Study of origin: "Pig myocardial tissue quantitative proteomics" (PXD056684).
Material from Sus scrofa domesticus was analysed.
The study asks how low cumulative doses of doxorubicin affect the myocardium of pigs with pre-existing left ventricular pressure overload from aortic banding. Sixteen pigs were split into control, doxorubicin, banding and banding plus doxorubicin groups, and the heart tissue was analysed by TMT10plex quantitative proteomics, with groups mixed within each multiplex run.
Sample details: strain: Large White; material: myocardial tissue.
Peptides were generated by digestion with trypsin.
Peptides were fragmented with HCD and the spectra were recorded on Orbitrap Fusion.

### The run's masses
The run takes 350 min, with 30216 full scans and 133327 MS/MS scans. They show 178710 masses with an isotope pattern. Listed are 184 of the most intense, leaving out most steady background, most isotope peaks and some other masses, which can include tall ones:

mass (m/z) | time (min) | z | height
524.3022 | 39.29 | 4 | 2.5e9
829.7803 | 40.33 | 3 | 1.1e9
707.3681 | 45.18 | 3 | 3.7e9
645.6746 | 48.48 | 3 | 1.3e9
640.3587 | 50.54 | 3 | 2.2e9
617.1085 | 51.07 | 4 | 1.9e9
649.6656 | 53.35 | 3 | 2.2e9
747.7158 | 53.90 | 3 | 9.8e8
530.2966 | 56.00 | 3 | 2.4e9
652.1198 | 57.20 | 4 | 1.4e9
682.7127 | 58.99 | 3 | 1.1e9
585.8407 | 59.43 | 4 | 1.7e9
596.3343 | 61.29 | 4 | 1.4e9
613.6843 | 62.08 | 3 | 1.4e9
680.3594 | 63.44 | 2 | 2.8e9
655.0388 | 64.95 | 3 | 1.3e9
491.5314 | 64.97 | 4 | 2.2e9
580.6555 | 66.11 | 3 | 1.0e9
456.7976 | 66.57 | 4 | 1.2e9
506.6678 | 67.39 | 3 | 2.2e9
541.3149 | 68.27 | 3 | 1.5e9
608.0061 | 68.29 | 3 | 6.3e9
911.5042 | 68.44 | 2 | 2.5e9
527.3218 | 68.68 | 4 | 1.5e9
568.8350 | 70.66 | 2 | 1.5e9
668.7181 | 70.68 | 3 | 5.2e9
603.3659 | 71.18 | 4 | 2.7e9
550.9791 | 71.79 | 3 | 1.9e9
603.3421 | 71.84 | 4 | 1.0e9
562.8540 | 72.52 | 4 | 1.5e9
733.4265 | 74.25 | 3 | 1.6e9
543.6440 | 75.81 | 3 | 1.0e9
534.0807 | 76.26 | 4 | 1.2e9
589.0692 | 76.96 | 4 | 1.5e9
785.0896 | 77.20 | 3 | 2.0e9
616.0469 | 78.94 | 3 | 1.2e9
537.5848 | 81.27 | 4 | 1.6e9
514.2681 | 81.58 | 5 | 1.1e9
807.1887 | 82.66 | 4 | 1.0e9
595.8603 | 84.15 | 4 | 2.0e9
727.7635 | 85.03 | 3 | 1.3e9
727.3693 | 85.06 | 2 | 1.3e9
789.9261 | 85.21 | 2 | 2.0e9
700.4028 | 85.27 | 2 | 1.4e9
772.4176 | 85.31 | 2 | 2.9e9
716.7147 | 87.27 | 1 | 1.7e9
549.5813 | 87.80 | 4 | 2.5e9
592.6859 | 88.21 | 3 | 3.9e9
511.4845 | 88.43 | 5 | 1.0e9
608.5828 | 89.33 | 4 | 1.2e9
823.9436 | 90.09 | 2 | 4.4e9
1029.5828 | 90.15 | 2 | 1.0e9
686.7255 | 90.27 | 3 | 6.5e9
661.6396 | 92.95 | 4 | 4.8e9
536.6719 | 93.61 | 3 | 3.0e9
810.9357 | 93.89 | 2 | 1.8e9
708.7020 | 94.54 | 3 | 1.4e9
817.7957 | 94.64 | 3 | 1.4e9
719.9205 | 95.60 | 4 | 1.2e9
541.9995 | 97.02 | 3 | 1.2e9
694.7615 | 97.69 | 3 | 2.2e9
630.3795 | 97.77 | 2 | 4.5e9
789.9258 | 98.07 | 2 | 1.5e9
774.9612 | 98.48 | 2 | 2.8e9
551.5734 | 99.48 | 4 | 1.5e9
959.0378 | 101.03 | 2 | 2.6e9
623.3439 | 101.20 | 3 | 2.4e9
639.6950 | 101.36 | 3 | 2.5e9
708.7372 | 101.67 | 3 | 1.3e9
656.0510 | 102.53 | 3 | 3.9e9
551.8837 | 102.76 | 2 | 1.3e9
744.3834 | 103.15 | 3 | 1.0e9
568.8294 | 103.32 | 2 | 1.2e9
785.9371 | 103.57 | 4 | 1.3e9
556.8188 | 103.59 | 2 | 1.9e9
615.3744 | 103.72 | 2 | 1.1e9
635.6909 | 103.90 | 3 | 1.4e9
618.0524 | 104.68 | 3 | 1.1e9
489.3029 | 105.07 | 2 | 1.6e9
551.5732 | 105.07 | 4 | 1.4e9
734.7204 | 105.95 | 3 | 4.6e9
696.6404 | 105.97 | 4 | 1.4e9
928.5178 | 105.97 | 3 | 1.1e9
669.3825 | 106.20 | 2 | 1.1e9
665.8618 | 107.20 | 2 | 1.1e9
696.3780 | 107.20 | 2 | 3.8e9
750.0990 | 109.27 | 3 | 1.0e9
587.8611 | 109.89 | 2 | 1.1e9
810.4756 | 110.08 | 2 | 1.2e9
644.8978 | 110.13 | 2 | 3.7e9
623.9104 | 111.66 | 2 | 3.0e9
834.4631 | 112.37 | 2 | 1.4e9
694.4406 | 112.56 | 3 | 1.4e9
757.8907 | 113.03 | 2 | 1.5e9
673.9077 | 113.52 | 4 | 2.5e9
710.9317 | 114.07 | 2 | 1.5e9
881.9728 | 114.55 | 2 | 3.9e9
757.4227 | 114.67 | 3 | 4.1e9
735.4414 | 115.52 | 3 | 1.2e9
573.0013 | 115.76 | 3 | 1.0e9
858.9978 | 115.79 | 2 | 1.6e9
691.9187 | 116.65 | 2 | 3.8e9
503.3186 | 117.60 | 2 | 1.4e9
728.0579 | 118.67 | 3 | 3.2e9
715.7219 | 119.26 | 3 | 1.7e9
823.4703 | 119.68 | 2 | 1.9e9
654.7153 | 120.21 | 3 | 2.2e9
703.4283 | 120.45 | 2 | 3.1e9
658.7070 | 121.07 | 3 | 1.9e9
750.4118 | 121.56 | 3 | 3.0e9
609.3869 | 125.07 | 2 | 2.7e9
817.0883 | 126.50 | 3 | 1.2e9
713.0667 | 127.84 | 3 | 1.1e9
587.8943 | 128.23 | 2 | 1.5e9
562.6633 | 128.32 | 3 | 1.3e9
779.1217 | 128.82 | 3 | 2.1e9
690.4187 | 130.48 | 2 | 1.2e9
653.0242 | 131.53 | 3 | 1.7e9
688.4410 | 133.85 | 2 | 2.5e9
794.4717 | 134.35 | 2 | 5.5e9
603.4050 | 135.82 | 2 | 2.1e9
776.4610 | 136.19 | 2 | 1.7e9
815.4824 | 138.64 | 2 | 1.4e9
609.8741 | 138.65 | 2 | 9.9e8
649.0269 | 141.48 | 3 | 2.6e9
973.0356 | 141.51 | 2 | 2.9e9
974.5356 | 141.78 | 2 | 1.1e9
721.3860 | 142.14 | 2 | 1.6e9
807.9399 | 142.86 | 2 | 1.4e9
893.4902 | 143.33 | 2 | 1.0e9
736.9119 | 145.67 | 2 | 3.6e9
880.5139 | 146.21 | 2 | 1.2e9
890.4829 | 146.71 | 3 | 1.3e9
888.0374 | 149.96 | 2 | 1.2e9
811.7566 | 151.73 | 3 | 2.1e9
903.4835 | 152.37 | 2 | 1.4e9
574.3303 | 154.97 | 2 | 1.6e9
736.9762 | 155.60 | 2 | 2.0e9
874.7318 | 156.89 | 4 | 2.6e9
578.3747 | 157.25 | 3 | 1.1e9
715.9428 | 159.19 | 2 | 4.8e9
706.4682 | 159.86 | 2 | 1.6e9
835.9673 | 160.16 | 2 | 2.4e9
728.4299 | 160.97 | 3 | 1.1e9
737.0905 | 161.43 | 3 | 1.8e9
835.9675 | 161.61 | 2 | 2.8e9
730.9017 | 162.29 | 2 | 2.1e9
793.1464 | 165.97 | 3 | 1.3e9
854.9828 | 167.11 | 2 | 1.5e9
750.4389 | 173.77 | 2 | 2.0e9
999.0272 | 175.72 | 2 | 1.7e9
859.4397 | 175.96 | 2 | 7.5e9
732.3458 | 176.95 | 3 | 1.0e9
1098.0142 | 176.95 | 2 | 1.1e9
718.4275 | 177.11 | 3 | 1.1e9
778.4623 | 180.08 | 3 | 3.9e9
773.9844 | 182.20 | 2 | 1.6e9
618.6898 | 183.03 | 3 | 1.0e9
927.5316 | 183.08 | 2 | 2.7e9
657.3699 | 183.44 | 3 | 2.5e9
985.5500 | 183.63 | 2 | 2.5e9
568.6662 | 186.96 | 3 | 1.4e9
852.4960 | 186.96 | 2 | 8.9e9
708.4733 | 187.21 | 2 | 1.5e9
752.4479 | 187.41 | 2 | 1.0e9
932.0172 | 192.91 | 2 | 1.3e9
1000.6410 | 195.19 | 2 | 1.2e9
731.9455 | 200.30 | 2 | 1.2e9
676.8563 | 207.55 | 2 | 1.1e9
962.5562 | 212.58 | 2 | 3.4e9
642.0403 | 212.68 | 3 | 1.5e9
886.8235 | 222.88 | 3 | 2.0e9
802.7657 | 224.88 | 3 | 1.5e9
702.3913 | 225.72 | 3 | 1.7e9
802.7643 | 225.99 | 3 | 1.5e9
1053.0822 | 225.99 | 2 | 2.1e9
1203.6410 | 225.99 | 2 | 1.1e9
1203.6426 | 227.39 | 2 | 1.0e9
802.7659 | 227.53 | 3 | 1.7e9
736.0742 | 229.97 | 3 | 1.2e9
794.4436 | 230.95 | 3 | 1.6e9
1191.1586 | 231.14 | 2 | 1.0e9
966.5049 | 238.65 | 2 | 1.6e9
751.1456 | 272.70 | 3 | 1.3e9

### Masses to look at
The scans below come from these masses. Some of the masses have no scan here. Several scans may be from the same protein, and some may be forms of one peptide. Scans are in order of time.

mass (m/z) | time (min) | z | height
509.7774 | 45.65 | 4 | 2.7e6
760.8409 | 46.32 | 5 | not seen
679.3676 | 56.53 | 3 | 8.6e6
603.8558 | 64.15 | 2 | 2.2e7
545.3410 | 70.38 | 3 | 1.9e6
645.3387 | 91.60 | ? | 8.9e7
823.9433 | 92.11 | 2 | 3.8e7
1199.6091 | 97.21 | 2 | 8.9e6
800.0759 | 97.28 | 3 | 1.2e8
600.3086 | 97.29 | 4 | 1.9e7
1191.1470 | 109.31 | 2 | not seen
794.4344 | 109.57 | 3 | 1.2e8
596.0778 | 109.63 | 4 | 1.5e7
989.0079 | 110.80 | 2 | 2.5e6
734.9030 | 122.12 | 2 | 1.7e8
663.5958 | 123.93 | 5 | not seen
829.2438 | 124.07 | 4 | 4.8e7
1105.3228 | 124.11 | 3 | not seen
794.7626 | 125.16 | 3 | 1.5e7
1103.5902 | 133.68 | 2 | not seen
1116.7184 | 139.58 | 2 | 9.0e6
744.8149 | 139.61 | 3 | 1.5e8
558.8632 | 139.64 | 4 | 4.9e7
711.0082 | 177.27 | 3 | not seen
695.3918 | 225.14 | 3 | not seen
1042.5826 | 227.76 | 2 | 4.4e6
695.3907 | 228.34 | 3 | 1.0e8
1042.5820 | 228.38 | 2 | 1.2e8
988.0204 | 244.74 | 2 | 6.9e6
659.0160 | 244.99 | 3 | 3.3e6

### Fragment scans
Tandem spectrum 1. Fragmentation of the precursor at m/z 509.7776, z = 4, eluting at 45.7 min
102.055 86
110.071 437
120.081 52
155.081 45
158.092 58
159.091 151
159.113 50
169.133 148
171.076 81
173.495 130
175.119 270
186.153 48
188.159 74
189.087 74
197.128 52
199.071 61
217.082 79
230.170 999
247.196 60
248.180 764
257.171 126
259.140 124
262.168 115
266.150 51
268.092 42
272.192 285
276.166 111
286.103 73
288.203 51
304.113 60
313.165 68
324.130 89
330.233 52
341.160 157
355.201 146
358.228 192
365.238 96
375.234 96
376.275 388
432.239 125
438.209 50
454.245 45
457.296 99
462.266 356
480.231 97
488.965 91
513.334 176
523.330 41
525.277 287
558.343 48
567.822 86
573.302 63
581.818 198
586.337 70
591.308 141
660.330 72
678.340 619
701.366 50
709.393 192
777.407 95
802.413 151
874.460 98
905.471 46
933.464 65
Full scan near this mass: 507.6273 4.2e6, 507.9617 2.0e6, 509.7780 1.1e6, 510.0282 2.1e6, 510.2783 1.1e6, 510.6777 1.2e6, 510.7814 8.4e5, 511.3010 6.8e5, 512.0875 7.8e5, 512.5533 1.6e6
Putative IDs:
- [TMT6plex]-DAHRPGWLPVSESVTR: 99%
Source protein: Titin (A0A8D1CN76)
Peak annotations: Imm-E = 102.055, Imm-H = 110.071, PG internal = 155.081, y1-NH3+ = 158.092, Imm-W = 159.091, PV-CO internal = 169.133, y1+ = 175.119, SE-CO internal = 189.087, PV internal = 197.128, SE-H2O internal = 199.071, SE internal = 217.082, tag ion = 230.170, y2-NH3+ = 259.140, y2+ = 276.166, SES-H2O internal = 286.103, SES internal = 304.113, PGW internal = 341.160, b4++ = 355.201, y3+ = 375.234, b6++ = 432.239, PGWL internal = 454.245, y4+ = 462.266, b7++ = 525.277, y5-H2O+ = 573.302, b8++ = 581.818, y5+ = 591.308, y6-H2O+ = 660.330, y6+ = 678.340, b4+ = 709.393, y7+ = 777.407, y14-NH3++ = 802.413, y8+ = 874.460

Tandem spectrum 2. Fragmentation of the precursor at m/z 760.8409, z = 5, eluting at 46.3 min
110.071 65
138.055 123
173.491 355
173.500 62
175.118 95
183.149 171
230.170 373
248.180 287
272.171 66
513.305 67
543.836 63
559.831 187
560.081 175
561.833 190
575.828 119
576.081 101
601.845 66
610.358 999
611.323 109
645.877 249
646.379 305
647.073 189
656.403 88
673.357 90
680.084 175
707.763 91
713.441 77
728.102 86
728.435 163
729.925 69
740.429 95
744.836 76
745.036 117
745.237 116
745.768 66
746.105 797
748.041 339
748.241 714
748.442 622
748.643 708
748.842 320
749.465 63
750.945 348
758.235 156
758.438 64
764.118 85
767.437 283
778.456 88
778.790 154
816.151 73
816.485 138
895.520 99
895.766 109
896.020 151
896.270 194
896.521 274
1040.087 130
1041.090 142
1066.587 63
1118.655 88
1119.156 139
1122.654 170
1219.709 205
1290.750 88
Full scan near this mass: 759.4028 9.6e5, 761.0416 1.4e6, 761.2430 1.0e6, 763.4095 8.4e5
Putative IDs:
- [TMT6plex]-GSGK[TMT6plex]PSRPSK[TMT6plex]PTVAM[Oxidation]DPIAPPGK[TMT6plex]PQNPR: 90%
Source protein: Titin (A0A8D1CN76)
Peak annotations: y1+ = 175.118, tag ion = 230.170, y2+ = 272.171, y7++ = 513.305, y8++ = 561.833, y9-NH3++ = 601.845, y9++ = 610.358, y5+ = 611.323, y10++ = 645.877, y10++ iso1 = 646.379, b13+++ = 656.403, b14+++ = 680.084, precursor-CH4SO^5 = 748.041, precursor-CH4SO^5 iso1 = 748.241, precursor-CH4SO^5 iso2 = 748.442, precursor-CH4SO^5 iso3 = 748.643, y12++ = 750.945, b16+++ = 767.437, y8+ = 1122.654, y9+ = 1219.709, y10+ = 1290.750

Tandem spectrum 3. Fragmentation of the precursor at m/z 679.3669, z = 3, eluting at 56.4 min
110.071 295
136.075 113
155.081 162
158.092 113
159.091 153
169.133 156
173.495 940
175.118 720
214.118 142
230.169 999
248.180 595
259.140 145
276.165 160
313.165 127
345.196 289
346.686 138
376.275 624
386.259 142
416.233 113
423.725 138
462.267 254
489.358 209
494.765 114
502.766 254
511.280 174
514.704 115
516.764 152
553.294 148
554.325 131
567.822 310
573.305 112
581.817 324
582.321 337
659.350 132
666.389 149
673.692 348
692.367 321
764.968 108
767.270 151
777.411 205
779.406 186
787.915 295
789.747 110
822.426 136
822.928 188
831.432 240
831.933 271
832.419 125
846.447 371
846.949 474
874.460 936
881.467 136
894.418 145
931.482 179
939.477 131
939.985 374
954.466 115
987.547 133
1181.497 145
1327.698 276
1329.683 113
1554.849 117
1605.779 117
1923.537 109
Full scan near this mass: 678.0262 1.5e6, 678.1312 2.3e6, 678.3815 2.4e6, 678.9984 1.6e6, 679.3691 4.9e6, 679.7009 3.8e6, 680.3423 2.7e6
The same neutral mass as scan 1, at another charge, but 11 min later. Shared peaks include scan 1's b8++, y1+, y2+, y4+, y7+ and y8+.
Putative IDs:
- [TMT6plex]-DAHRPGWLPVSESVTR: 99%
Source protein: Titin (A0A8D1CN76)
Peak annotations: Imm-H = 110.071, PG internal = 155.081, y1-NH3+ = 158.092, Imm-W = 159.091, y1+ = 175.118, tag ion = 230.169, y2-NH3+ = 259.140, y2+ = 276.165, b1+ = 345.196, b4-NH3++ = 346.686, b2+ = 416.233, b6-NH3++ = 423.725, y4+ = 462.267, b7-NH3++ = 516.764, b3+ = 553.294, b8++ = 581.817, b8++ iso1 = 582.321, precursor-NH3+++ = 673.692, b4-NH3+ = 692.367, y7+ = 777.411, b12-NH3++ = 779.406, b12++ = 787.915, b13-H2O++ = 822.426, b13-H2O++ iso1 = 822.928, b13++ = 831.432, b13++ iso1 = 831.933, y15++ = 846.447, y15++ iso1 = 846.949, y8+ = 874.460, b15++ = 931.482, y9+ = 987.547, y12+ = 1327.698

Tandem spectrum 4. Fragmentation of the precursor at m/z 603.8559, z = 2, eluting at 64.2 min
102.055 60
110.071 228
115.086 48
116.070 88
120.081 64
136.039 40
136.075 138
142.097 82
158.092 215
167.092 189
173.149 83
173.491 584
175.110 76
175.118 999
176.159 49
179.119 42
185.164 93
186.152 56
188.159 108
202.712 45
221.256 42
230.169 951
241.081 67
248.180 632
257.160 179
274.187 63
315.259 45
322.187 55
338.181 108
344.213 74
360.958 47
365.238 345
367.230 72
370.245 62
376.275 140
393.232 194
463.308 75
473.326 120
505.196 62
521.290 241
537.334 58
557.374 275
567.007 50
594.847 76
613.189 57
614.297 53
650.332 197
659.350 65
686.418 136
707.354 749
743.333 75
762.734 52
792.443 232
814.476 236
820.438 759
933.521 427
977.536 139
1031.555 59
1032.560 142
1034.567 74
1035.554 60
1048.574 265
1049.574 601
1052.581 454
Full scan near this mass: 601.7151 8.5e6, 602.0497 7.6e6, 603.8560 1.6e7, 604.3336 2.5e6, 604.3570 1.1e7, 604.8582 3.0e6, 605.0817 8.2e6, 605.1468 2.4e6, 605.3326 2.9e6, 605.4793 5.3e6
Putative IDs:
- [TMT6plex]-YQEGILVR: 99%
Source protein: Titin (A0A8D1CN76)
Peak annotations: Imm-E = 102.055, Imm-Y = 136.075, y1-NH3+ = 158.092, y1+ = 175.118, tag ion = 230.169, y2-NH3+ = 257.160, y2+ = 274.187, a1+ = 365.238, y3-NH3+ = 370.245, b1+ = 393.232, b2+ = 521.290, y5+ = 557.374, precursor-H2O++ = 594.847, b3+ = 650.332, y6+ = 686.418, b4+ = 707.354, a5+ = 792.443, y7+ = 814.476, b5+ = 820.438, b6+ = 933.521

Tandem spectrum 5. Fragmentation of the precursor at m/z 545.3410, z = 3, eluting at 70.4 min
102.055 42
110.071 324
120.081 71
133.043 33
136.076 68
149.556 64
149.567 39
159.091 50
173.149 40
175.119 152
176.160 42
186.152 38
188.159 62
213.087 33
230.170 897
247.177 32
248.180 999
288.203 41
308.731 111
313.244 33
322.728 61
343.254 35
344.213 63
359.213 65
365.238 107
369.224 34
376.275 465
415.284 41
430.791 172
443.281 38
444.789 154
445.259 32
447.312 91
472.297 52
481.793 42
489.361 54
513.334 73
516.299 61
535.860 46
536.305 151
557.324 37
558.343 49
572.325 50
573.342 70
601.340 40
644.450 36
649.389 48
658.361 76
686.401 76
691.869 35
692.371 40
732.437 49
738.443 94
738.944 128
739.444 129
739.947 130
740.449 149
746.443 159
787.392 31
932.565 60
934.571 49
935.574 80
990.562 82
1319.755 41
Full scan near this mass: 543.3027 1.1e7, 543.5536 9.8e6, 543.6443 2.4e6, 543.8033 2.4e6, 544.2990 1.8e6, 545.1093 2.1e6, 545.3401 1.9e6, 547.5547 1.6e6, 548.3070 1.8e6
Putative IDs:
- [TMT6plex]-GK[TMT6plex]PFPIC[Carbamidomethyl]K[TMT6plex]: 99%
Source protein: Titin (A0A8D1CN76)
Peak annotations: Imm-F = 120.081, Imm-C(cam) = 133.043, tag ion = 230.170, b2++ = 322.728, y1+ = 376.275, b4++ = 444.789, y2+ = 536.305, b2+ = 644.450, y3+ = 649.389, y4+ = 746.443, y6+ = 990.562

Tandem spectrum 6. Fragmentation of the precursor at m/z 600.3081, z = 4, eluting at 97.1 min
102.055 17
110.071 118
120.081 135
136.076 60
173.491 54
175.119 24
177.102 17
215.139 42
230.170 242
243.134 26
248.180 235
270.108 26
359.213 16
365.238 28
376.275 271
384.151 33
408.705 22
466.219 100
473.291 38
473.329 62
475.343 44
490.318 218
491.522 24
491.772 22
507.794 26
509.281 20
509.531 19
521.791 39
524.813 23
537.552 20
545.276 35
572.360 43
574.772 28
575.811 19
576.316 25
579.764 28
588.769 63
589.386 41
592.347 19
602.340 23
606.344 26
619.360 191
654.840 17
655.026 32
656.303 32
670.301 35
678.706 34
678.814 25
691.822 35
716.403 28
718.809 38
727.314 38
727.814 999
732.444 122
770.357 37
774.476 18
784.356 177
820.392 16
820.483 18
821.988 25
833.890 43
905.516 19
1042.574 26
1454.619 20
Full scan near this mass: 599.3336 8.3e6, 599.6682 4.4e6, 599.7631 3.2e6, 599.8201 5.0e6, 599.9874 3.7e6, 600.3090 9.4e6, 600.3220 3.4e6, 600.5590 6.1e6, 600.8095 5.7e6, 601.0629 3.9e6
Putative IDs:
- [TMT6plex]-EADRDDSGTYDLVLENK[TMT6plex]: 99%
Source protein: Titin (A0A8D1CN76)
Peak annotations: Imm-E = 102.055, Imm-Y = 136.076, LE-CO internal = 215.139, tag ion = 230.170, LE internal = 243.134, b1+ = 359.213, y1+ = 376.275, b5++ = 408.705, b6++ = 466.219, y2-NH3+ = 473.291, y2+ = 490.318, b3+ = 545.276, b9-H2O++ = 579.764, b9++ = 588.769, y3-NH3+ = 602.340, y3+ = 619.360, b10++ = 670.301, b11-H2O++ = 718.809, b11++ = 727.814, y4+ = 732.444, b12++ = 784.356, b13++ = 833.890, b11+ = 1454.619

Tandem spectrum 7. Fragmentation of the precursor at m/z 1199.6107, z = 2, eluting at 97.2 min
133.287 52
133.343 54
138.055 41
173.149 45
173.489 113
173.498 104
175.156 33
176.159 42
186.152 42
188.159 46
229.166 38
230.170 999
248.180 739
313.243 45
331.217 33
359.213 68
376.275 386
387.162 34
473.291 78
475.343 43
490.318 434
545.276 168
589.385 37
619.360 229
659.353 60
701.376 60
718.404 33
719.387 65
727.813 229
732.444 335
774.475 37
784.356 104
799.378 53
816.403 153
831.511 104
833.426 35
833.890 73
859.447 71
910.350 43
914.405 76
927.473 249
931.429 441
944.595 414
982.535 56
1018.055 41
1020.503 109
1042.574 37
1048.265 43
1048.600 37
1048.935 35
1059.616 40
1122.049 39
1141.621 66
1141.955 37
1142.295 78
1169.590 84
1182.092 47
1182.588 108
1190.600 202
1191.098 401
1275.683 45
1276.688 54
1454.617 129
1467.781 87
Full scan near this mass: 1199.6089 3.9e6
The same neutral mass as scan 6, at another charge and at about the same time. Recurring here: scan 6's b11+, b11++, b12++, b13++, y1+, y2+, y3+ and y4+.
Putative IDs:
- [TMT6plex]-EADRDDSGTYDLVLENK[TMT6plex]: 99%
Source protein: Titin (A0A8D1CN76)
Peak annotations: tag ion = 230.170, a1+ = 331.217, b1+ = 359.213, y1+ = 376.275, DRD internal = 387.162, y2-NH3+ = 473.291, y2+ = 490.318, b3+ = 545.276, y3+ = 619.360, b4+ = 701.376, b11++ = 727.813, y4+ = 732.444, b12++ = 784.356, b5-NH3+ = 799.378, b5+ = 816.403, y5+ = 831.511, b13++ = 833.890, b6-NH3+ = 914.405, y14++ = 927.473, b6+ = 931.429, y6+ = 944.595, y16++ = 1020.503, y7+ = 1059.616, precursor-H2O++ = 1190.600, precursor-NH3++ = 1191.098, b11+ = 1454.617, y11+ = 1467.781

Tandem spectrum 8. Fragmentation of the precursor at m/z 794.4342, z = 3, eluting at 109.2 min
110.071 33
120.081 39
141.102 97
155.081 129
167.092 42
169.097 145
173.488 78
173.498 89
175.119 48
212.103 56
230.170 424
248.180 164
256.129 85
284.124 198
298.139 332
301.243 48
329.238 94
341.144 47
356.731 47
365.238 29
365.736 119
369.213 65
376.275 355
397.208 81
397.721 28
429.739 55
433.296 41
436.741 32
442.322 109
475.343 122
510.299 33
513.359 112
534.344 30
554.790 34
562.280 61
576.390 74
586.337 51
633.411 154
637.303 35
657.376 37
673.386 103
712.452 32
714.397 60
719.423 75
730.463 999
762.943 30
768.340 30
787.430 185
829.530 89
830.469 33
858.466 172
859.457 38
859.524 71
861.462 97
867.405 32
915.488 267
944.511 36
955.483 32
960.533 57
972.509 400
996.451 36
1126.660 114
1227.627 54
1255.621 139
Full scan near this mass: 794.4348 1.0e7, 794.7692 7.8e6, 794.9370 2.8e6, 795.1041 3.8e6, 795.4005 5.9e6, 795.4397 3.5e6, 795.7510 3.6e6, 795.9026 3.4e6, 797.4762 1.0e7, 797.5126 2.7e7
Putative IDs:
- [TMT6plex]-VLAC[Carbamidomethyl]NAGGPGEPAEVPGTVK[TMT6plex]: 99%
Source protein: Titin (A0A8D1CN76)
Peak annotations: PA-CO internal = 141.102, GP internal = 155.081, PA internal = 169.097, GGP internal = 212.103, tag ion = 230.170, PGT internal = 256.129, PGE internal = 284.124, EPA internal = 298.139, a1+ = 301.243, b1+ = 329.238, GPGE internal = 341.144, y5-H2O++ = 356.731, y5++ = 365.736, y1+ = 376.275, PAEV internal = 397.208, b2+ = 442.322, y2+ = 475.343, b3+ = 513.359, y3+ = 576.390, y4+ = 633.411, b4+ = 673.386, y5-H2O+ = 712.452, y5+ = 730.463, b5+ = 787.430, y6+ = 829.530, a6+ = 830.469, b6+ = 858.466, b7+ = 915.488, a8+ = 944.511, b8-NH3+ = 955.483, b8+ = 972.509, y9+ = 1126.660, a11+ = 1227.627, b11+ = 1255.621

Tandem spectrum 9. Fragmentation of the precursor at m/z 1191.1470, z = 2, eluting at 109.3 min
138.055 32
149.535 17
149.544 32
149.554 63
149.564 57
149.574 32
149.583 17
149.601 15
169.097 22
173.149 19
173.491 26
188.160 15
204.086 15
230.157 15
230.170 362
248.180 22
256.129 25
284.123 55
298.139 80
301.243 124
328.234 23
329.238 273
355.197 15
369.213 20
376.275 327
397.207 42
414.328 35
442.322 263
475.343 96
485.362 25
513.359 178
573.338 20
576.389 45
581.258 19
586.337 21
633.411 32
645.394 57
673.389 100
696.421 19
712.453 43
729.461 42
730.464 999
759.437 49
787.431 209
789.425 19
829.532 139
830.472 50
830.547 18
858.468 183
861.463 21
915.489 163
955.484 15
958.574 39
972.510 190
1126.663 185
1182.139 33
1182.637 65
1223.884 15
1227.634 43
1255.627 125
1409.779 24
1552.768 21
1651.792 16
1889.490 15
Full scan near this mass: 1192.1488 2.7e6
Same neutral mass as scan 8, at another charge and at about the same time. The peaks in common include that scan's b11+, y1+, y2+, y3+, y4+, y5+, y6+ and y9+.
Putative IDs:
- [TMT6plex]-VLAC[Carbamidomethyl]NAGGPGEPAEVPGTVK[TMT6plex]: 99%
Source protein: Titin (A0A8D1CN76)
Peak annotations: PA internal = 169.097, tag ion = 230.170, PGT internal = 256.129, PGE internal = 284.123, EPA internal = 298.139, a1+ = 301.243, b1+ = 329.238, VPGT internal = 355.197, y1+ = 376.275, PAEV internal = 397.207, a2+ = 414.328, b2+ = 442.322, y2+ = 475.343, a3+ = 485.362, b3+ = 513.359, y3+ = 576.389, PGEPAE internal = 581.258, y4+ = 633.411, a4+ = 645.394, b4+ = 673.389, y5-H2O+ = 712.453, y5+ = 730.464, a5+ = 759.437, b5+ = 787.431, y15-NH3++ = 789.425, y6+ = 829.532, a6+ = 830.472, b6+ = 858.468, b7+ = 915.489, b8-NH3+ = 955.484, y7+ = 958.574, b8+ = 972.510, y9+ = 1126.663, precursor-H2O++ = 1182.139, precursor-NH3++ = 1182.637, a11+ = 1227.634, b11+ = 1255.627, y12+ = 1409.779, b14+ = 1552.768

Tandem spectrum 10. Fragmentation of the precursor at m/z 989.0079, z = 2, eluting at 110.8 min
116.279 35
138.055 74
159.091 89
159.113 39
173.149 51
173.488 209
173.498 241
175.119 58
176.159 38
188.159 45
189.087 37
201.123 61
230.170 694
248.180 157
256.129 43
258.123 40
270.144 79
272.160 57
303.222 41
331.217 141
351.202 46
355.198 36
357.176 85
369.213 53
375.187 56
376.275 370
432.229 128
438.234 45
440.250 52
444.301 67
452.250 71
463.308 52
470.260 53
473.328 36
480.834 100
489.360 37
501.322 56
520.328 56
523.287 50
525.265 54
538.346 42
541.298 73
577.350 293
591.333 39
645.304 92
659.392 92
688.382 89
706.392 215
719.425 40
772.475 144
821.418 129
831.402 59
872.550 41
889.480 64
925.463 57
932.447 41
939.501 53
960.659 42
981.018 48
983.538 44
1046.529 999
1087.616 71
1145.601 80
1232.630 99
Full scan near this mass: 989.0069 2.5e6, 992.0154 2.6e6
Putative IDs:
- TSVSLAWSVPQDEGGSK[TMT6plex]: 99%
Source protein: Titin (A0A8D1CN76)
Peak annotations: Imm-W = 159.091, b2+ = 189.087, SL internal = 201.123, tag ion = 230.170, AW internal = 258.123, b3-H2O+ = 270.144, SLA internal = 272.160, b4-H2O+ = 357.176, b4+ = 375.187, y1+ = 376.275, y2+ = 463.308, b5-H2O+ = 470.260, y3+ = 520.328, b6-H2O+ = 541.298, y4+ = 577.350, y5-H2O+ = 688.382, y5+ = 706.392, y6+ = 821.418, y7-NH3+ = 932.447, y8+ = 1046.529, y9+ = 1145.601, y10+ = 1232.630

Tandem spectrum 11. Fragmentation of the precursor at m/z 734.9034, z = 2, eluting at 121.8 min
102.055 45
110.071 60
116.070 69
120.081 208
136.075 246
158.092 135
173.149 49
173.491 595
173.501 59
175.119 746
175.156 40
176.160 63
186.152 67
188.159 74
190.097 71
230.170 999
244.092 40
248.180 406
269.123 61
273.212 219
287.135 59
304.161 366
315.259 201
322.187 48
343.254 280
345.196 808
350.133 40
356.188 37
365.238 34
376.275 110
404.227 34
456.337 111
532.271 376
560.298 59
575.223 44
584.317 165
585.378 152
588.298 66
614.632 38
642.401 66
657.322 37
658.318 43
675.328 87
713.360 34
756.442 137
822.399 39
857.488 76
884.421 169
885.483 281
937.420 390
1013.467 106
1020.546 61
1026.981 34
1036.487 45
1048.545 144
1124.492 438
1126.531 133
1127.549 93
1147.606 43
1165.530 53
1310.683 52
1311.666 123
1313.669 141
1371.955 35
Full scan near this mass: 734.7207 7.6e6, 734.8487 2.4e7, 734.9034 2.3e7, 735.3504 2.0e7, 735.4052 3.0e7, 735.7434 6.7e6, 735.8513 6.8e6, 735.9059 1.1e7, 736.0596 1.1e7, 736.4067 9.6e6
Putative IDs:
- [TMT6plex]-LIEGNEYVFR: 99%
Source protein: Titin (A0A8D1CN76)
Peak annotations: Imm-E = 102.055, Imm-F = 120.081, Imm-Y = 136.075, y1-NH3+ = 158.092, y1+ = 175.119, tag ion = 230.170, a1+ = 315.259, y2+ = 322.187, b1+ = 343.254, y3-NH3+ = 404.227, b2+ = 456.337, y4+ = 584.317, b3+ = 585.378, b4+ = 642.401, y5+ = 713.360, b5+ = 756.442, a6+ = 857.488, y7+ = 884.421, b6+ = 885.483, y8+ = 1013.467, a7+ = 1020.546, b7+ = 1048.545, b8+ = 1147.606

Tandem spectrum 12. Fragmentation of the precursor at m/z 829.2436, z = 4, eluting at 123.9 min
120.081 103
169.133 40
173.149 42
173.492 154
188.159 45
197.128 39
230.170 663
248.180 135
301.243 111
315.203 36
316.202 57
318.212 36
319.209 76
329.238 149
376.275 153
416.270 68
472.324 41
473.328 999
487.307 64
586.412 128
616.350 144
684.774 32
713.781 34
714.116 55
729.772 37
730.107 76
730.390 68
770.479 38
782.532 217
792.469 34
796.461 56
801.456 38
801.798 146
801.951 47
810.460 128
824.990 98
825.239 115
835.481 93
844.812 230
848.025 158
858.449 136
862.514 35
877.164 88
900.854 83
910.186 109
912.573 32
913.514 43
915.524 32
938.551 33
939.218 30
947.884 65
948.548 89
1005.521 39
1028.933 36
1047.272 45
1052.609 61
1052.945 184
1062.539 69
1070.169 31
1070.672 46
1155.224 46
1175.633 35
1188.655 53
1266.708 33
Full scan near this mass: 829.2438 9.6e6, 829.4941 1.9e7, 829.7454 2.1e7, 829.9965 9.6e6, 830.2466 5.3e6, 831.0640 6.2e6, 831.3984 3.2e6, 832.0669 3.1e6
Putative IDs:
- [TMT6plex]-VSAENQFGISK[TMT6plex]PLK[TMT6plex]SEEPVIPK[TMT6plex]: 99%
Source protein: Titin (A0A8D1CN76)
Peak annotations: Imm-F = 120.081, PV-CO internal = 169.133, PV internal = 197.128, tag ion = 230.170, a1+ = 301.243, b1+ = 329.238, y1+ = 376.275, b2+ = 416.270, y2+ = 473.328, b3+ = 487.307, y3+ = 586.412, b4+ = 616.350, y12+++ = 684.774, y13+++ = 713.781, y13+++ iso1 = 714.116, b14+++ = 729.772, b14+++ iso1 = 730.107, b5+ = 730.390, y15+++ = 770.479, y5+ = 782.532, b11-H2O++ = 801.456, b16+++ = 801.798, b11-NH3++ = 801.951, b11++ = 810.460, precursor-NH3++++ = 824.990, precursor-NH3++++ iso1 = 825.239, b17+++ = 844.812, y11++ = 848.025, b6+ = 858.449, b18+++ = 877.164, b19+++ = 910.186, PLK[TMT6plex]SEE internal = 913.514, b13++ = 915.524, b20+++ = 947.884, b7+ = 1005.521, b8+ = 1062.539, y13++ = 1070.169, y13++ iso1 = 1070.672, y15++ = 1155.224, b9+ = 1175.633, b17++ = 1266.708

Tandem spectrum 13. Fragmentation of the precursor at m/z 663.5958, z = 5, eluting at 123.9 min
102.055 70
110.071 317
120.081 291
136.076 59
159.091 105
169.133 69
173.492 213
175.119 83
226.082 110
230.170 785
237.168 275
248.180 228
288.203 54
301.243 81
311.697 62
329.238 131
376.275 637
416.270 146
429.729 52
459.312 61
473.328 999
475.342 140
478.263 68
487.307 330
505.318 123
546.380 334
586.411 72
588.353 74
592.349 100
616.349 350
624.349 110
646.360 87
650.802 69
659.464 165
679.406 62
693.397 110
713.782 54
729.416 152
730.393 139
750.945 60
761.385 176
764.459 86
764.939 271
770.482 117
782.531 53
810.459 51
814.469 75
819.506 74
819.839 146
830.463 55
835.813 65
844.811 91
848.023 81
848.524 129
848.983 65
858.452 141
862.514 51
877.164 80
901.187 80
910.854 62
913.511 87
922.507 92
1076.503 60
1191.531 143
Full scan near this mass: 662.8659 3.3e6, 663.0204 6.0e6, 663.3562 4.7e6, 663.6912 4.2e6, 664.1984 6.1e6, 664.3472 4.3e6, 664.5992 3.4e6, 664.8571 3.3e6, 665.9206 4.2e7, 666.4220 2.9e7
The same neutral mass as scan 12, at another charge and at about the same time. Shared peaks include that scan's b18+++, y1+, y2+, y3+, y5+, y11++, y13+++ and y15+++.
Putative IDs:
- [TMT6plex]-VSAENQFGISK[TMT6plex]PLK[TMT6plex]SEEPVIPK[TMT6plex]: 99%
Source protein: Titin (A0A8D1CN76)
Peak annotations: Imm-E = 102.055, Imm-F = 120.081, tag ion = 230.170, y2++ = 237.168, a1+ = 301.243, b1+ = 329.238, y1+ = 376.275, b2+ = 416.270, a3+ = 459.312, y2+ = 473.328, b3+ = 487.307, y3+ = 586.411, a4+ = 588.353, b4+ = 616.349, y13+++ = 713.782, b5+ = 730.393, y15+++ = 770.482, y5+ = 782.531, b11++ = 810.459, y16+++ = 819.506, y16+++ iso1 = 819.839, b17+++ = 844.811, y11++ = 848.023, y11++ iso1 = 848.524, b6+ = 858.452, b18+++ = 877.164, PLK[TMT6plex]SEE internal = 913.511

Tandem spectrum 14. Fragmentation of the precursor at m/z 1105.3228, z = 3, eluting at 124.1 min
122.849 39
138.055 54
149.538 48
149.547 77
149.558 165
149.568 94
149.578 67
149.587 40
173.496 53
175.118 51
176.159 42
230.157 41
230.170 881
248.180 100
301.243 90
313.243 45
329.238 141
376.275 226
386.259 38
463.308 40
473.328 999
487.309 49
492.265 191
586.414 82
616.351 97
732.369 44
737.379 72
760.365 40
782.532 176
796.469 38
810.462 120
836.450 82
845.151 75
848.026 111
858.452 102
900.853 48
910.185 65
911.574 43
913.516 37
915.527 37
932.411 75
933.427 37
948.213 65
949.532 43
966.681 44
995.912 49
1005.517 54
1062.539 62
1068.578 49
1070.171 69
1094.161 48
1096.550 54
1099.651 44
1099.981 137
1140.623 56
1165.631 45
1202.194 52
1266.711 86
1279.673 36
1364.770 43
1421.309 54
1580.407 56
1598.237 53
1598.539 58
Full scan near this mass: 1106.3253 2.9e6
Same neutral mass as scan 12, at another charge and at about the same time. Shared peaks include that scan's b13++, b17++, y1+, y2+, y3+, y5+, y11++ and y13++.
Putative IDs:
- [TMT6plex]-VSAENQFGISK[TMT6plex]PLK[TMT6plex]SEEPVIPK[TMT6plex]: 99%
Source protein: Titin (A0A8D1CN76)
Peak annotations: tag ion = 230.170, a1+ = 301.243, b1+ = 329.238, y1+ = 376.275, y2+ = 473.328, b3+ = 487.309, y3+ = 586.414, b4+ = 616.351, y5+ = 782.532, b11++ = 810.462, y11++ = 848.026, b6+ = 858.452, y6+ = 911.574, PLK[TMT6plex]SEE internal = 913.516, b13++ = 915.527, y21+++ = 995.912, b7+ = 1005.517, b8+ = 1062.539, y13++ = 1070.171, b14++ = 1094.161, precursor-NH3+++ = 1099.651, precursor-NH3+++ iso1 = 1099.981, b16++ = 1202.194, b17++ = 1266.711, b19++ = 1364.770, b20++ = 1421.309

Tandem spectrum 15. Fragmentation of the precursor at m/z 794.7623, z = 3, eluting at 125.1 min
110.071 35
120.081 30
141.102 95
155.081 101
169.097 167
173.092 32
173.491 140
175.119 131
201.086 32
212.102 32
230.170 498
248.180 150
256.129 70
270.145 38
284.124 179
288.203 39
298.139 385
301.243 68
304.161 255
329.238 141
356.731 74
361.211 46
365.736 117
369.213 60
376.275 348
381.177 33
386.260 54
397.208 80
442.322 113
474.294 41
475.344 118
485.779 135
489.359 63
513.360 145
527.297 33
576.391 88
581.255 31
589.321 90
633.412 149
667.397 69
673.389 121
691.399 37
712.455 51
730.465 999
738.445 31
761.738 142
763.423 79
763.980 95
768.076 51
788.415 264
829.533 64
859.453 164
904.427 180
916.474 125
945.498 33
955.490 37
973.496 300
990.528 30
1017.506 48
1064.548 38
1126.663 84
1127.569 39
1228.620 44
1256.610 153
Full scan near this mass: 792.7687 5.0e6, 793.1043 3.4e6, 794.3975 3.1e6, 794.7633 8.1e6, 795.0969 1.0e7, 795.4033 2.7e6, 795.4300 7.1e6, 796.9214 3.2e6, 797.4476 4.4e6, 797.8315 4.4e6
Relative to scan 8, this peptide measures about 0.98 Da heavier. Shared peaks include scan 8's y1+, y2+, y3+, y4+, y5+, y5++, y6+ and y9+. Shifted by that mass: scan 8's b5+ to 788.415, b6+ to 859.453, b7+ to 916.474, b8+ to 973.496, b11+ to 1256.610.
Putative IDs:
- [TMT6plex]-VLAC[Carbamidomethyl]N[Deamidated]AGGPGEPAEVPGTVK[TMT6plex]: 99%
Source protein: Titin (A0A8D1CN76)
Peak annotations: PA-CO internal = 141.102, GP internal = 155.081, PA internal = 169.097, AE-CO internal = 173.092, AE internal = 201.086, GGP internal = 212.102, tag ion = 230.170, PGT internal = 256.129, PGE internal = 284.124, EPA internal = 298.139, a1+ = 301.243, b1+ = 329.238, y5-H2O++ = 356.731, y5++ = 365.736, y1+ = 376.275, PGEP internal = 381.177, PAEV internal = 397.208, b2+ = 442.322, y2+ = 475.344, b3+ = 513.360, y3+ = 576.391, PGEPAE internal = 581.255, y4+ = 633.412, b4+ = 673.389, y5-H2O+ = 712.455, y5+ = 730.465, b5+ = 788.415, y6+ = 829.533, b6+ = 859.453, b7+ = 916.474, a8+ = 945.498, b8-H2O+ = 955.490, b8+ = 973.496, y9+ = 1126.663, b10+ = 1127.569, a11+ = 1228.620, b11+ = 1256.610

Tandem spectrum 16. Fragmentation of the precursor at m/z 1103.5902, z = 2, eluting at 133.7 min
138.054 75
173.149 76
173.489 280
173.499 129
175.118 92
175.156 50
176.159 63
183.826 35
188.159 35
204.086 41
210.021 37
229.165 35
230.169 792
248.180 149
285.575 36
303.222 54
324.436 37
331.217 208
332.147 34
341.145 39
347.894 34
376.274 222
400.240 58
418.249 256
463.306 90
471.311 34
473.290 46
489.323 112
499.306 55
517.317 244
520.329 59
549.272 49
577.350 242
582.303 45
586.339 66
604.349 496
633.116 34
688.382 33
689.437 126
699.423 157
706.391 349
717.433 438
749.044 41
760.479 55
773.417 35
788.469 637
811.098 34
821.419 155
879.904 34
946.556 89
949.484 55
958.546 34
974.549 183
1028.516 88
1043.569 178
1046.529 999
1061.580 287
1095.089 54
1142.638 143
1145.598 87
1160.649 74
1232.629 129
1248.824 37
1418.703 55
Against scan 10, the neutral mass is about 229.16 Da heavier. Recurring here: scan 10's y2+, y3+, y4+, y5+, y6+, y8+, y9+ and y10+. Shifted by that mass: that scan's b2+ to 418.249, b4+ to 604.349.
Putative IDs:
- [TMT6plex]-TSVSLAWSVPQDEGGSK[TMT6plex]: 99%
Source protein: Titin (A0A8D1CN76)
Peak annotations: tag ion = 230.169, a1+ = 303.222, b1+ = 331.217, PQD internal = 341.145, y1+ = 376.274, b2-H2O+ = 400.240, b2+ = 418.249, y2+ = 463.306, a3+ = 489.323, b3-H2O+ = 499.306, b3+ = 517.317, y3+ = 520.329, y4+ = 577.350, b4-H2O+ = 586.339, b4+ = 604.349, y5-H2O+ = 688.382, a5+ = 689.437, b5-H2O+ = 699.423, y5+ = 706.391, b5+ = 717.433, a6+ = 760.479, b6+ = 788.469, y6+ = 821.419, a7+ = 946.556, y7+ = 949.484, b7+ = 974.549, y8-H2O+ = 1028.516, b8-H2O+ = 1043.569, y8+ = 1046.529, b8+ = 1061.580, b9-H2O+ = 1142.638, y9+ = 1145.598, b9+ = 1160.649, y10+ = 1232.629, y11+ = 1418.703

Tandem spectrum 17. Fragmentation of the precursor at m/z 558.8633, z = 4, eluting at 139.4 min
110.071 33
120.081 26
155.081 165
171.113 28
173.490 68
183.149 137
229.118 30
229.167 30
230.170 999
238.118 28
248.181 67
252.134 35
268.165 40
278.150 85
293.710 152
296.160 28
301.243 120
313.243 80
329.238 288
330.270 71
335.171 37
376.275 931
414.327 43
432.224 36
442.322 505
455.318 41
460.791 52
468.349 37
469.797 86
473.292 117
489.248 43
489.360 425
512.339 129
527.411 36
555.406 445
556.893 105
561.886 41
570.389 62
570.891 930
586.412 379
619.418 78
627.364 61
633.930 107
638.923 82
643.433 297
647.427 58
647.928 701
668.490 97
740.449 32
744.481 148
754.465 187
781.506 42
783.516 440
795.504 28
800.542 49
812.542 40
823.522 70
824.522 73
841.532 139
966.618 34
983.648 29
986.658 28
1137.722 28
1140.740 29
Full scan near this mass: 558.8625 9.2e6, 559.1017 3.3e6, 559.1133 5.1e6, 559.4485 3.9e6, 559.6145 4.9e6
Putative IDs:
- [TMT6plex]-VIILDK[TMT6plex]PGPPTGPIK[TMT6plex]: 99%
Source protein: Titin (A0A8D1CN76)
Peak annotations: PG internal = 155.081, LD internal = 229.118, tag ion = 230.170, PGP internal = 252.134, GPI internal = 268.165, PPT-H2O internal = 278.150, y3++ = 293.710, PPT internal = 296.160, a1+ = 301.243, b1+ = 329.238, y1+ = 376.275, a2+ = 414.327, b2+ = 442.322, K[TMT6plex]P internal = 455.318, y7-H2O++ = 460.791, y7++ = 469.797, DK[TMT6plex] internal = 473.292, y2+ = 489.360, K[TMT6plex]PG internal = 512.339, a3+ = 527.411, b3+ = 555.406, b6-H2O++ = 561.886, b6++ = 570.891, y3+ = 586.412, b7++ = 619.418, DK[TMT6plex]PG internal = 627.364, b8-H2O++ = 638.923, y4+ = 643.433, b8++ = 647.928, b4+ = 668.490, y5+ = 744.481, b5+ = 783.516, b11++ = 795.504, y6-H2O+ = 823.522, y6-H2O+ iso1 = 824.522, y6+ = 841.532

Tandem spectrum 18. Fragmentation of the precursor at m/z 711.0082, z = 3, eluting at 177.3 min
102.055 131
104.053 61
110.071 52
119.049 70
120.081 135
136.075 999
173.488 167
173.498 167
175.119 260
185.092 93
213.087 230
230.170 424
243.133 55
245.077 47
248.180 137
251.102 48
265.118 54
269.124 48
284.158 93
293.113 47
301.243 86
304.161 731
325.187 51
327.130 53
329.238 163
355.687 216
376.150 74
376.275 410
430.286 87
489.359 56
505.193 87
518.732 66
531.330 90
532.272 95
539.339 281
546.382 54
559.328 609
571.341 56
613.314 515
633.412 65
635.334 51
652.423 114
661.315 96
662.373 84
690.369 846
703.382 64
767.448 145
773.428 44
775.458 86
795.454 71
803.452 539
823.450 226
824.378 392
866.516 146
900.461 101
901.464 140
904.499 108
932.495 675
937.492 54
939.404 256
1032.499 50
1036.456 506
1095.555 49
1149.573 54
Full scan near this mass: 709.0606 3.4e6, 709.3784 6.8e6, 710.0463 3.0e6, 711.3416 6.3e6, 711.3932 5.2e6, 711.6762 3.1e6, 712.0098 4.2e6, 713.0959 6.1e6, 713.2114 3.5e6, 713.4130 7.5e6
Putative IDs:
- [TMT6plex]-VTEMLEYPDYELDER: 99%
Source protein: Titin (A0A8D1CN76)
Peak annotations: Imm-E = 102.055, Imm-M = 104.053, Imm-Y = 136.075, y1+ = 175.119, PD-CO internal = 185.092, PD internal = 213.087, tag ion = 230.170, LE internal = 243.133, DE internal = 245.077, EY-CO internal = 265.118, EY internal = 293.113, a1+ = 301.243, y2+ = 304.161, b1+ = 329.238, YPD internal = 376.150, b2+ = 430.286, EYPD internal = 505.193, y8++ = 518.732, a3+ = 531.330, y4+ = 532.272, b3+ = 559.328, y5+ = 661.315, a4+ = 662.373, b4+ = 690.369, a5+ = 775.458, b5+ = 803.452, y6+ = 824.378, a6+ = 904.499, b6+ = 932.495, y7+ = 939.404, y8+ = 1036.456, b7+ = 1095.555

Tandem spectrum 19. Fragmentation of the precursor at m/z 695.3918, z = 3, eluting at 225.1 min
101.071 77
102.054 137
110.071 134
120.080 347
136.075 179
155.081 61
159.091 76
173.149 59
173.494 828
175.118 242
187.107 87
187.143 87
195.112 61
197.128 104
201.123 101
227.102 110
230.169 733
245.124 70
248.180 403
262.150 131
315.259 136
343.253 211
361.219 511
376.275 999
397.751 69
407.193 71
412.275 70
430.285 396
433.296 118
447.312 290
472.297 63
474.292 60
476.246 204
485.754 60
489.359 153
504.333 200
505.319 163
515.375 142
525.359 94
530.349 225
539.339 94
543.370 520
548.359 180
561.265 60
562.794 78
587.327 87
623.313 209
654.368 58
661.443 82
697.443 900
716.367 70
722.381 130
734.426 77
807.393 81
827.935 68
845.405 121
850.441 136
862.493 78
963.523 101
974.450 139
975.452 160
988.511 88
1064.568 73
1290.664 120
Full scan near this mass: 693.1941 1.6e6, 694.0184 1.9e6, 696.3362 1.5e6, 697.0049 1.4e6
Putative IDs:
- [TMT6plex]-ISIPGPPETLQVFDVSR: 99%
Source protein: Titin (A0A8D1CN76)
Peak annotations: Imm-Q = 101.071, Imm-E = 102.054, Imm-F = 120.080, PG internal = 155.081, y1+ = 175.118, VS internal = 187.107, PP internal = 195.112, SI internal = 201.123, PE internal = 227.102, tag ion = 230.169, y2-NH3+ = 245.124, y2+ = 262.150, a1+ = 315.259, b1+ = 343.253, y3+ = 361.219, b2-H2O+ = 412.275, b2+ = 430.285, y4+ = 476.246, a3+ = 515.375, b3-H2O+ = 525.359, b3+ = 543.370, y5+ = 623.313, b5+ = 697.443, y6+ = 722.381, y15++ = 827.935, y7+ = 850.441, y8+ = 963.523, y9+ = 1064.568, y11+ = 1290.664

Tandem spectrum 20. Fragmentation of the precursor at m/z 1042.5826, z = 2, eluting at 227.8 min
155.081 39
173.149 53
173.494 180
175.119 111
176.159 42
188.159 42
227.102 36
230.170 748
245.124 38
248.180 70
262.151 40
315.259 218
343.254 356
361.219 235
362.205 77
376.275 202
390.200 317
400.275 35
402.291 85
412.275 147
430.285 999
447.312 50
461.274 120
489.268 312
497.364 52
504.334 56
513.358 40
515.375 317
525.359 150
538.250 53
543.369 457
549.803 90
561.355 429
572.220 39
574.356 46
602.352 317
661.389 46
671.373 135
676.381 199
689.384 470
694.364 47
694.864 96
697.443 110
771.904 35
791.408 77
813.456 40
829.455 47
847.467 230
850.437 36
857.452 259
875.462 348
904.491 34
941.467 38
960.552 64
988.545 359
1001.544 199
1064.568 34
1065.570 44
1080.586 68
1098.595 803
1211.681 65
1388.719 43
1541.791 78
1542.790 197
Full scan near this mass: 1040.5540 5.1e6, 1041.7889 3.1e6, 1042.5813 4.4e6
Same neutral mass as scan 19, in a different charge state, but 3 min later. Recurring here: scan 19's b2+, b3+, b5+, y1+, y2+, y3+, y7+ and y9+.
Putative IDs:
- [TMT6plex]-ISIPGPPETLQVFDVSR: 99%
Source protein: Titin (A0A8D1CN76)
Peak annotations: y1+ = 175.119, tag ion = 230.170, y2-NH3+ = 245.124, y2+ = 262.151, a1+ = 315.259, b1+ = 343.254, y3+ = 361.219, a2+ = 402.291, b2-H2O+ = 412.275, b2+ = 430.285, a3+ = 515.375, b3-H2O+ = 525.359, b3+ = 543.369, y12++ = 694.364, b5+ = 697.443, y7+ = 850.437, y9+ = 1064.568, y9+ iso1 = 1065.570, y14+ = 1541.791
Probable co-eluting peptide: [TMT6plex]-C[Carbamidomethyl]VLSWLPPLDDGGAK[TMT6plex], charge 2, m/z 1043.57; its peaks: y1+ = 376.275, y2+ = 447.312, b2+ = 489.268, y3+ = 504.334, y4+ = 561.355, b3+ = 602.352, y5+ = 676.381, b4+ = 689.384, y6+ = 791.408, b5+ = 875.462, y7+ = 904.491, b6+ = 988.545, y8+ = 1001.544, y9+ = 1098.595, y10+ = 1211.681

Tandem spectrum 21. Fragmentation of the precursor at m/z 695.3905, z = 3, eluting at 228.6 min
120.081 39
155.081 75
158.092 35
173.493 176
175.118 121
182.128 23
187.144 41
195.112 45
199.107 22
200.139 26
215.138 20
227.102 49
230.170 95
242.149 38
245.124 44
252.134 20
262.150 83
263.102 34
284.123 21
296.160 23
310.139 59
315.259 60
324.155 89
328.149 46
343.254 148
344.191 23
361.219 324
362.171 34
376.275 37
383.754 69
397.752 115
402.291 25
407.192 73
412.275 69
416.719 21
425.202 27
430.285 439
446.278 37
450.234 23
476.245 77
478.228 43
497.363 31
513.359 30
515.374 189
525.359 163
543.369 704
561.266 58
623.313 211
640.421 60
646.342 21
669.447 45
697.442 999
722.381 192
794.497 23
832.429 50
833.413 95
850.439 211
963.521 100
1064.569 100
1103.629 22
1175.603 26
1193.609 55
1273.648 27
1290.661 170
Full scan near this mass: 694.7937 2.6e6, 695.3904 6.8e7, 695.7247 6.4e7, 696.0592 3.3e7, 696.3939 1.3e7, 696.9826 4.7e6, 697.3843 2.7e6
Same neutral mass as scan 20, in a different charge state. Recurring here: scan 20's b2+, b3+, b5+, y1+, y2+, y3+, y7+ and y9+.
Putative IDs:
- [TMT6plex]-ISIPGPPETLQVFDVSR: 99%
Source protein: Titin (A0A8D1CN76)
Peak annotations: Imm-F = 120.081, PG internal = 155.081, y1-NH3+ = 158.092, y1+ = 175.118, TL-CO internal = 187.144, PP internal = 195.112, PE-CO internal = 199.107, TL internal = 215.138, PE internal = 227.102, tag ion = 230.170, LQ internal = 242.149, y2-NH3+ = 245.124, PGP internal = 252.134, y2+ = 262.150, FD internal = 263.102, PET-H2O internal = 310.139, a1+ = 315.259, PPE internal = 324.155, PET internal = 328.149, b1+ = 343.254, y3-NH3+ = 344.191, y3+ = 361.219, VFD internal = 362.171, a2+ = 402.291, b2-H2O+ = 412.275, y7-H2O++ = 416.719, PPET internal = 425.202, b2+ = 430.285, y4+ = 476.245, PGPPE internal = 478.228, a3+ = 515.374, b3-H2O+ = 525.359, b3+ = 543.369, y5+ = 623.313, b4+ = 640.421, a5+ = 669.447, b5+ = 697.442, y6+ = 722.381, b6+ = 794.497, y7-H2O+ = 832.429, y7-NH3+ = 833.413, y7+ = 850.439, y8+ = 963.521, y9+ = 1064.569, b9-H2O+ = 1103.629, y10-H2O+ = 1175.603, y10+ = 1193.609, y11-NH3+ = 1273.648, y11+ = 1290.661

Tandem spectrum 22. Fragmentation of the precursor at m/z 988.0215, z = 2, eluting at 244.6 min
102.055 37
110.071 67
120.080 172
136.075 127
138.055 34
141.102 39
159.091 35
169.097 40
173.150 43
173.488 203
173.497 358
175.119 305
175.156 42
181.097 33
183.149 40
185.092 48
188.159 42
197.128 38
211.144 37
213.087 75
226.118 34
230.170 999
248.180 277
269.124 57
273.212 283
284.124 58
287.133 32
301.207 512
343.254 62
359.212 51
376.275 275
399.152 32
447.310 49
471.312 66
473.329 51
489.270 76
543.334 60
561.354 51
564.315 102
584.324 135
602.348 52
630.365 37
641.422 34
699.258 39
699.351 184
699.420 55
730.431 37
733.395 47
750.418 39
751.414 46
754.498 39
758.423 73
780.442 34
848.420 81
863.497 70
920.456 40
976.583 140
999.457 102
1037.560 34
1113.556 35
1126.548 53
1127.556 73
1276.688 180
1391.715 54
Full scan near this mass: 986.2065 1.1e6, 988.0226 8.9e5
Putative IDs:
- [TMT6plex]-APADDGGADILGYILER: 90%
Source protein: Titin (A0A8D1CN76)
Peak annotations: Imm-E = 102.055, Imm-Y = 136.075, y1+ = 175.119, tag ion = 230.170, a1+ = 273.212, PAD internal = 284.124, y2-NH3+ = 287.133, b1+ = 301.207, PADD internal = 399.152, b4+ = 584.324, b5+ = 699.351, y6+ = 750.418, y7+ = 863.497, y8+ = 976.583, b9+ = 999.457, y12+ = 1276.688, y13+ = 1391.715

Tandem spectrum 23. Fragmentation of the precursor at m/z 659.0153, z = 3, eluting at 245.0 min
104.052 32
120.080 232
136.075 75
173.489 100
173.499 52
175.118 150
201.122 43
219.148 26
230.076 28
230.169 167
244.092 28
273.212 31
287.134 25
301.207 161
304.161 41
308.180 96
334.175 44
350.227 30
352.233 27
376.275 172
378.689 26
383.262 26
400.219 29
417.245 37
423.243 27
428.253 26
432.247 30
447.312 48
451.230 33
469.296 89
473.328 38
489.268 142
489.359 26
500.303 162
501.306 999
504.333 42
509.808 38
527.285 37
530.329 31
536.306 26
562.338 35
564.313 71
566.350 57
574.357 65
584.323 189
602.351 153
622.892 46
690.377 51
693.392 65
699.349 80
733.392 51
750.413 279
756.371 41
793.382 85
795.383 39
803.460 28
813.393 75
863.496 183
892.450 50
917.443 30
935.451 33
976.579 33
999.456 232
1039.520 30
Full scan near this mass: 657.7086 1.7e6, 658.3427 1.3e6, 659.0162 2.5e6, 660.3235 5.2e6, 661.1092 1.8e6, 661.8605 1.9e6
The same neutral mass as scan 22, at another charge and at about the same time. Recurring here: that scan's b1+, b4+, b5+, b9+, y1+, y6+, y7+ and y8+.
Putative IDs:
- [TMT6plex]-APADDGGADILGYILER: 99%
Source protein: Titin (A0A8D1CN76)
Peak annotations: Imm-Y = 136.075, y1+ = 175.118, DGG internal = 230.076, tag ion = 230.169, GAD internal = 244.092, a1+ = 273.212, y2-NH3+ = 287.134, b1+ = 301.207, y2+ = 304.161, LGY internal = 334.175, y3-NH3+ = 400.219, y3+ = 417.245, y7-H2O++ = 423.243, b3+ = 469.296, y4+ = 530.329, b4+ = 584.323, y5+ = 693.392, b5+ = 699.349, y6-NH3+ = 733.392, y6+ = 750.413, b6+ = 756.371, b7-H2O+ = 795.383, b7+ = 813.393, y7+ = 863.496, y8+ = 976.579, b9+ = 999.456

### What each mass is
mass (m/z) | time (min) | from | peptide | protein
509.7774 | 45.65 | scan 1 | [TMT6plex]-DAHRPGWLPVSESVTR | Titin (A0A8D1CN76)
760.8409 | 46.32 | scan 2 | [TMT6plex]-GSGK[TMT6plex]PSRPSK[TMT6plex]PTVAM[Oxidation]DPIAPPGK[TMT6plex]PQNPR | Titin (A0A8D1CN76)
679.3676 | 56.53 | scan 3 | [TMT6plex]-DAHRPGWLPVSESVTR | Titin (A0A8D1CN76)
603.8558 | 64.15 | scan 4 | [TMT6plex]-YQEGILVR | Titin (A0A8D1CN76)
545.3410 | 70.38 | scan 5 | [TMT6plex]-GK[TMT6plex]PFPIC[Carbamidomethyl]K[TMT6plex] | Titin (A0A8D1CN76)
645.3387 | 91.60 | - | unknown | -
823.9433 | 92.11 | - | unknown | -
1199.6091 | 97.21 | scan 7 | [TMT6plex]-EADRDDSGTYDLVLENK[TMT6plex] | Titin (A0A8D1CN76)
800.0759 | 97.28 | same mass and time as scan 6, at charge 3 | [TMT6plex]-EADRDDSGTYDLVLENK[TMT6plex] | Titin (A0A8D1CN76)
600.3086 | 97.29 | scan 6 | [TMT6plex]-EADRDDSGTYDLVLENK[TMT6plex] | Titin (A0A8D1CN76)
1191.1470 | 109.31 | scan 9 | [TMT6plex]-VLAC[Carbamidomethyl]NAGGPGEPAEVPGTVK[TMT6plex] | Titin (A0A8D1CN76)
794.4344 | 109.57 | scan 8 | [TMT6plex]-VLAC[Carbamidomethyl]NAGGPGEPAEVPGTVK[TMT6plex] | Titin (A0A8D1CN76)
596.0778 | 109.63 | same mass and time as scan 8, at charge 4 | [TMT6plex]-VLAC[Carbamidomethyl]NAGGPGEPAEVPGTVK[TMT6plex] | Titin (A0A8D1CN76)
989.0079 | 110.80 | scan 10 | TSVSLAWSVPQDEGGSK[TMT6plex] | Titin (A0A8D1CN76)
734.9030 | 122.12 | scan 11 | [TMT6plex]-LIEGNEYVFR | Titin (A0A8D1CN76)
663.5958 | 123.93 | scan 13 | [TMT6plex]-VSAENQFGISK[TMT6plex]PLK[TMT6plex]SEEPVIPK[TMT6plex] | Titin (A0A8D1CN76)
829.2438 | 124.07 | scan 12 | [TMT6plex]-VSAENQFGISK[TMT6plex]PLK[TMT6plex]SEEPVIPK[TMT6plex] | Titin (A0A8D1CN76)
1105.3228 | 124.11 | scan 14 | [TMT6plex]-VSAENQFGISK[TMT6plex]PLK[TMT6plex]SEEPVIPK[TMT6plex] | Titin (A0A8D1CN76)
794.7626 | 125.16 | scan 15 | [TMT6plex]-VLAC[Carbamidomethyl]N[Deamidated]AGGPGEPAEVPGTVK[TMT6plex] | Titin (A0A8D1CN76)
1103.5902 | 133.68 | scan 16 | [TMT6plex]-TSVSLAWSVPQDEGGSK[TMT6plex] | Titin (A0A8D1CN76)
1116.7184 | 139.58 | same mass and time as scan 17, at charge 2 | [TMT6plex]-VIILDK[TMT6plex]PGPPTGPIK[TMT6plex] | Titin (A0A8D1CN76)
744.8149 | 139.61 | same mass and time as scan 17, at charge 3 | [TMT6plex]-VIILDK[TMT6plex]PGPPTGPIK[TMT6plex] | Titin (A0A8D1CN76)
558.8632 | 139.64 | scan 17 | [TMT6plex]-VIILDK[TMT6plex]PGPPTGPIK[TMT6plex] | Titin (A0A8D1CN76)
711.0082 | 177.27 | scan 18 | [TMT6plex]-VTEMLEYPDYELDER | Titin (A0A8D1CN76)
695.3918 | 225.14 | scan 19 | [TMT6plex]-ISIPGPPETLQVFDVSR | Titin (A0A8D1CN76)
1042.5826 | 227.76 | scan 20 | [TMT6plex]-ISIPGPPETLQVFDVSR | Titin (A0A8D1CN76)
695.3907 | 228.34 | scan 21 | [TMT6plex]-ISIPGPPETLQVFDVSR | Titin (A0A8D1CN76)
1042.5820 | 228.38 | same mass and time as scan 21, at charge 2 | [TMT6plex]-ISIPGPPETLQVFDVSR | Titin (A0A8D1CN76)
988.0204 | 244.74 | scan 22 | [TMT6plex]-APADDGGADILGYILER | Titin (A0A8D1CN76)
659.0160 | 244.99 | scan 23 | [TMT6plex]-APADDGGADILGYILER | Titin (A0A8D1CN76)

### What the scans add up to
- Scans 1, 2, 3, 4, 5, 6, 7, 8, 9, 10, 11, 12, 13, 14, 15, 16, 17, 18, 19, 20, 21, 22 and 23: 13 peptides of Titin (A0A8D1CN76). These scans cover residues 23423-23437, 23470-23485, 23493-23502, 23526-23542, 23610-23637, 23644-23660, 23704-23746, 23759-23766, 23793-23809, 23848-23864 and 23899-23920 of its 27023 residues.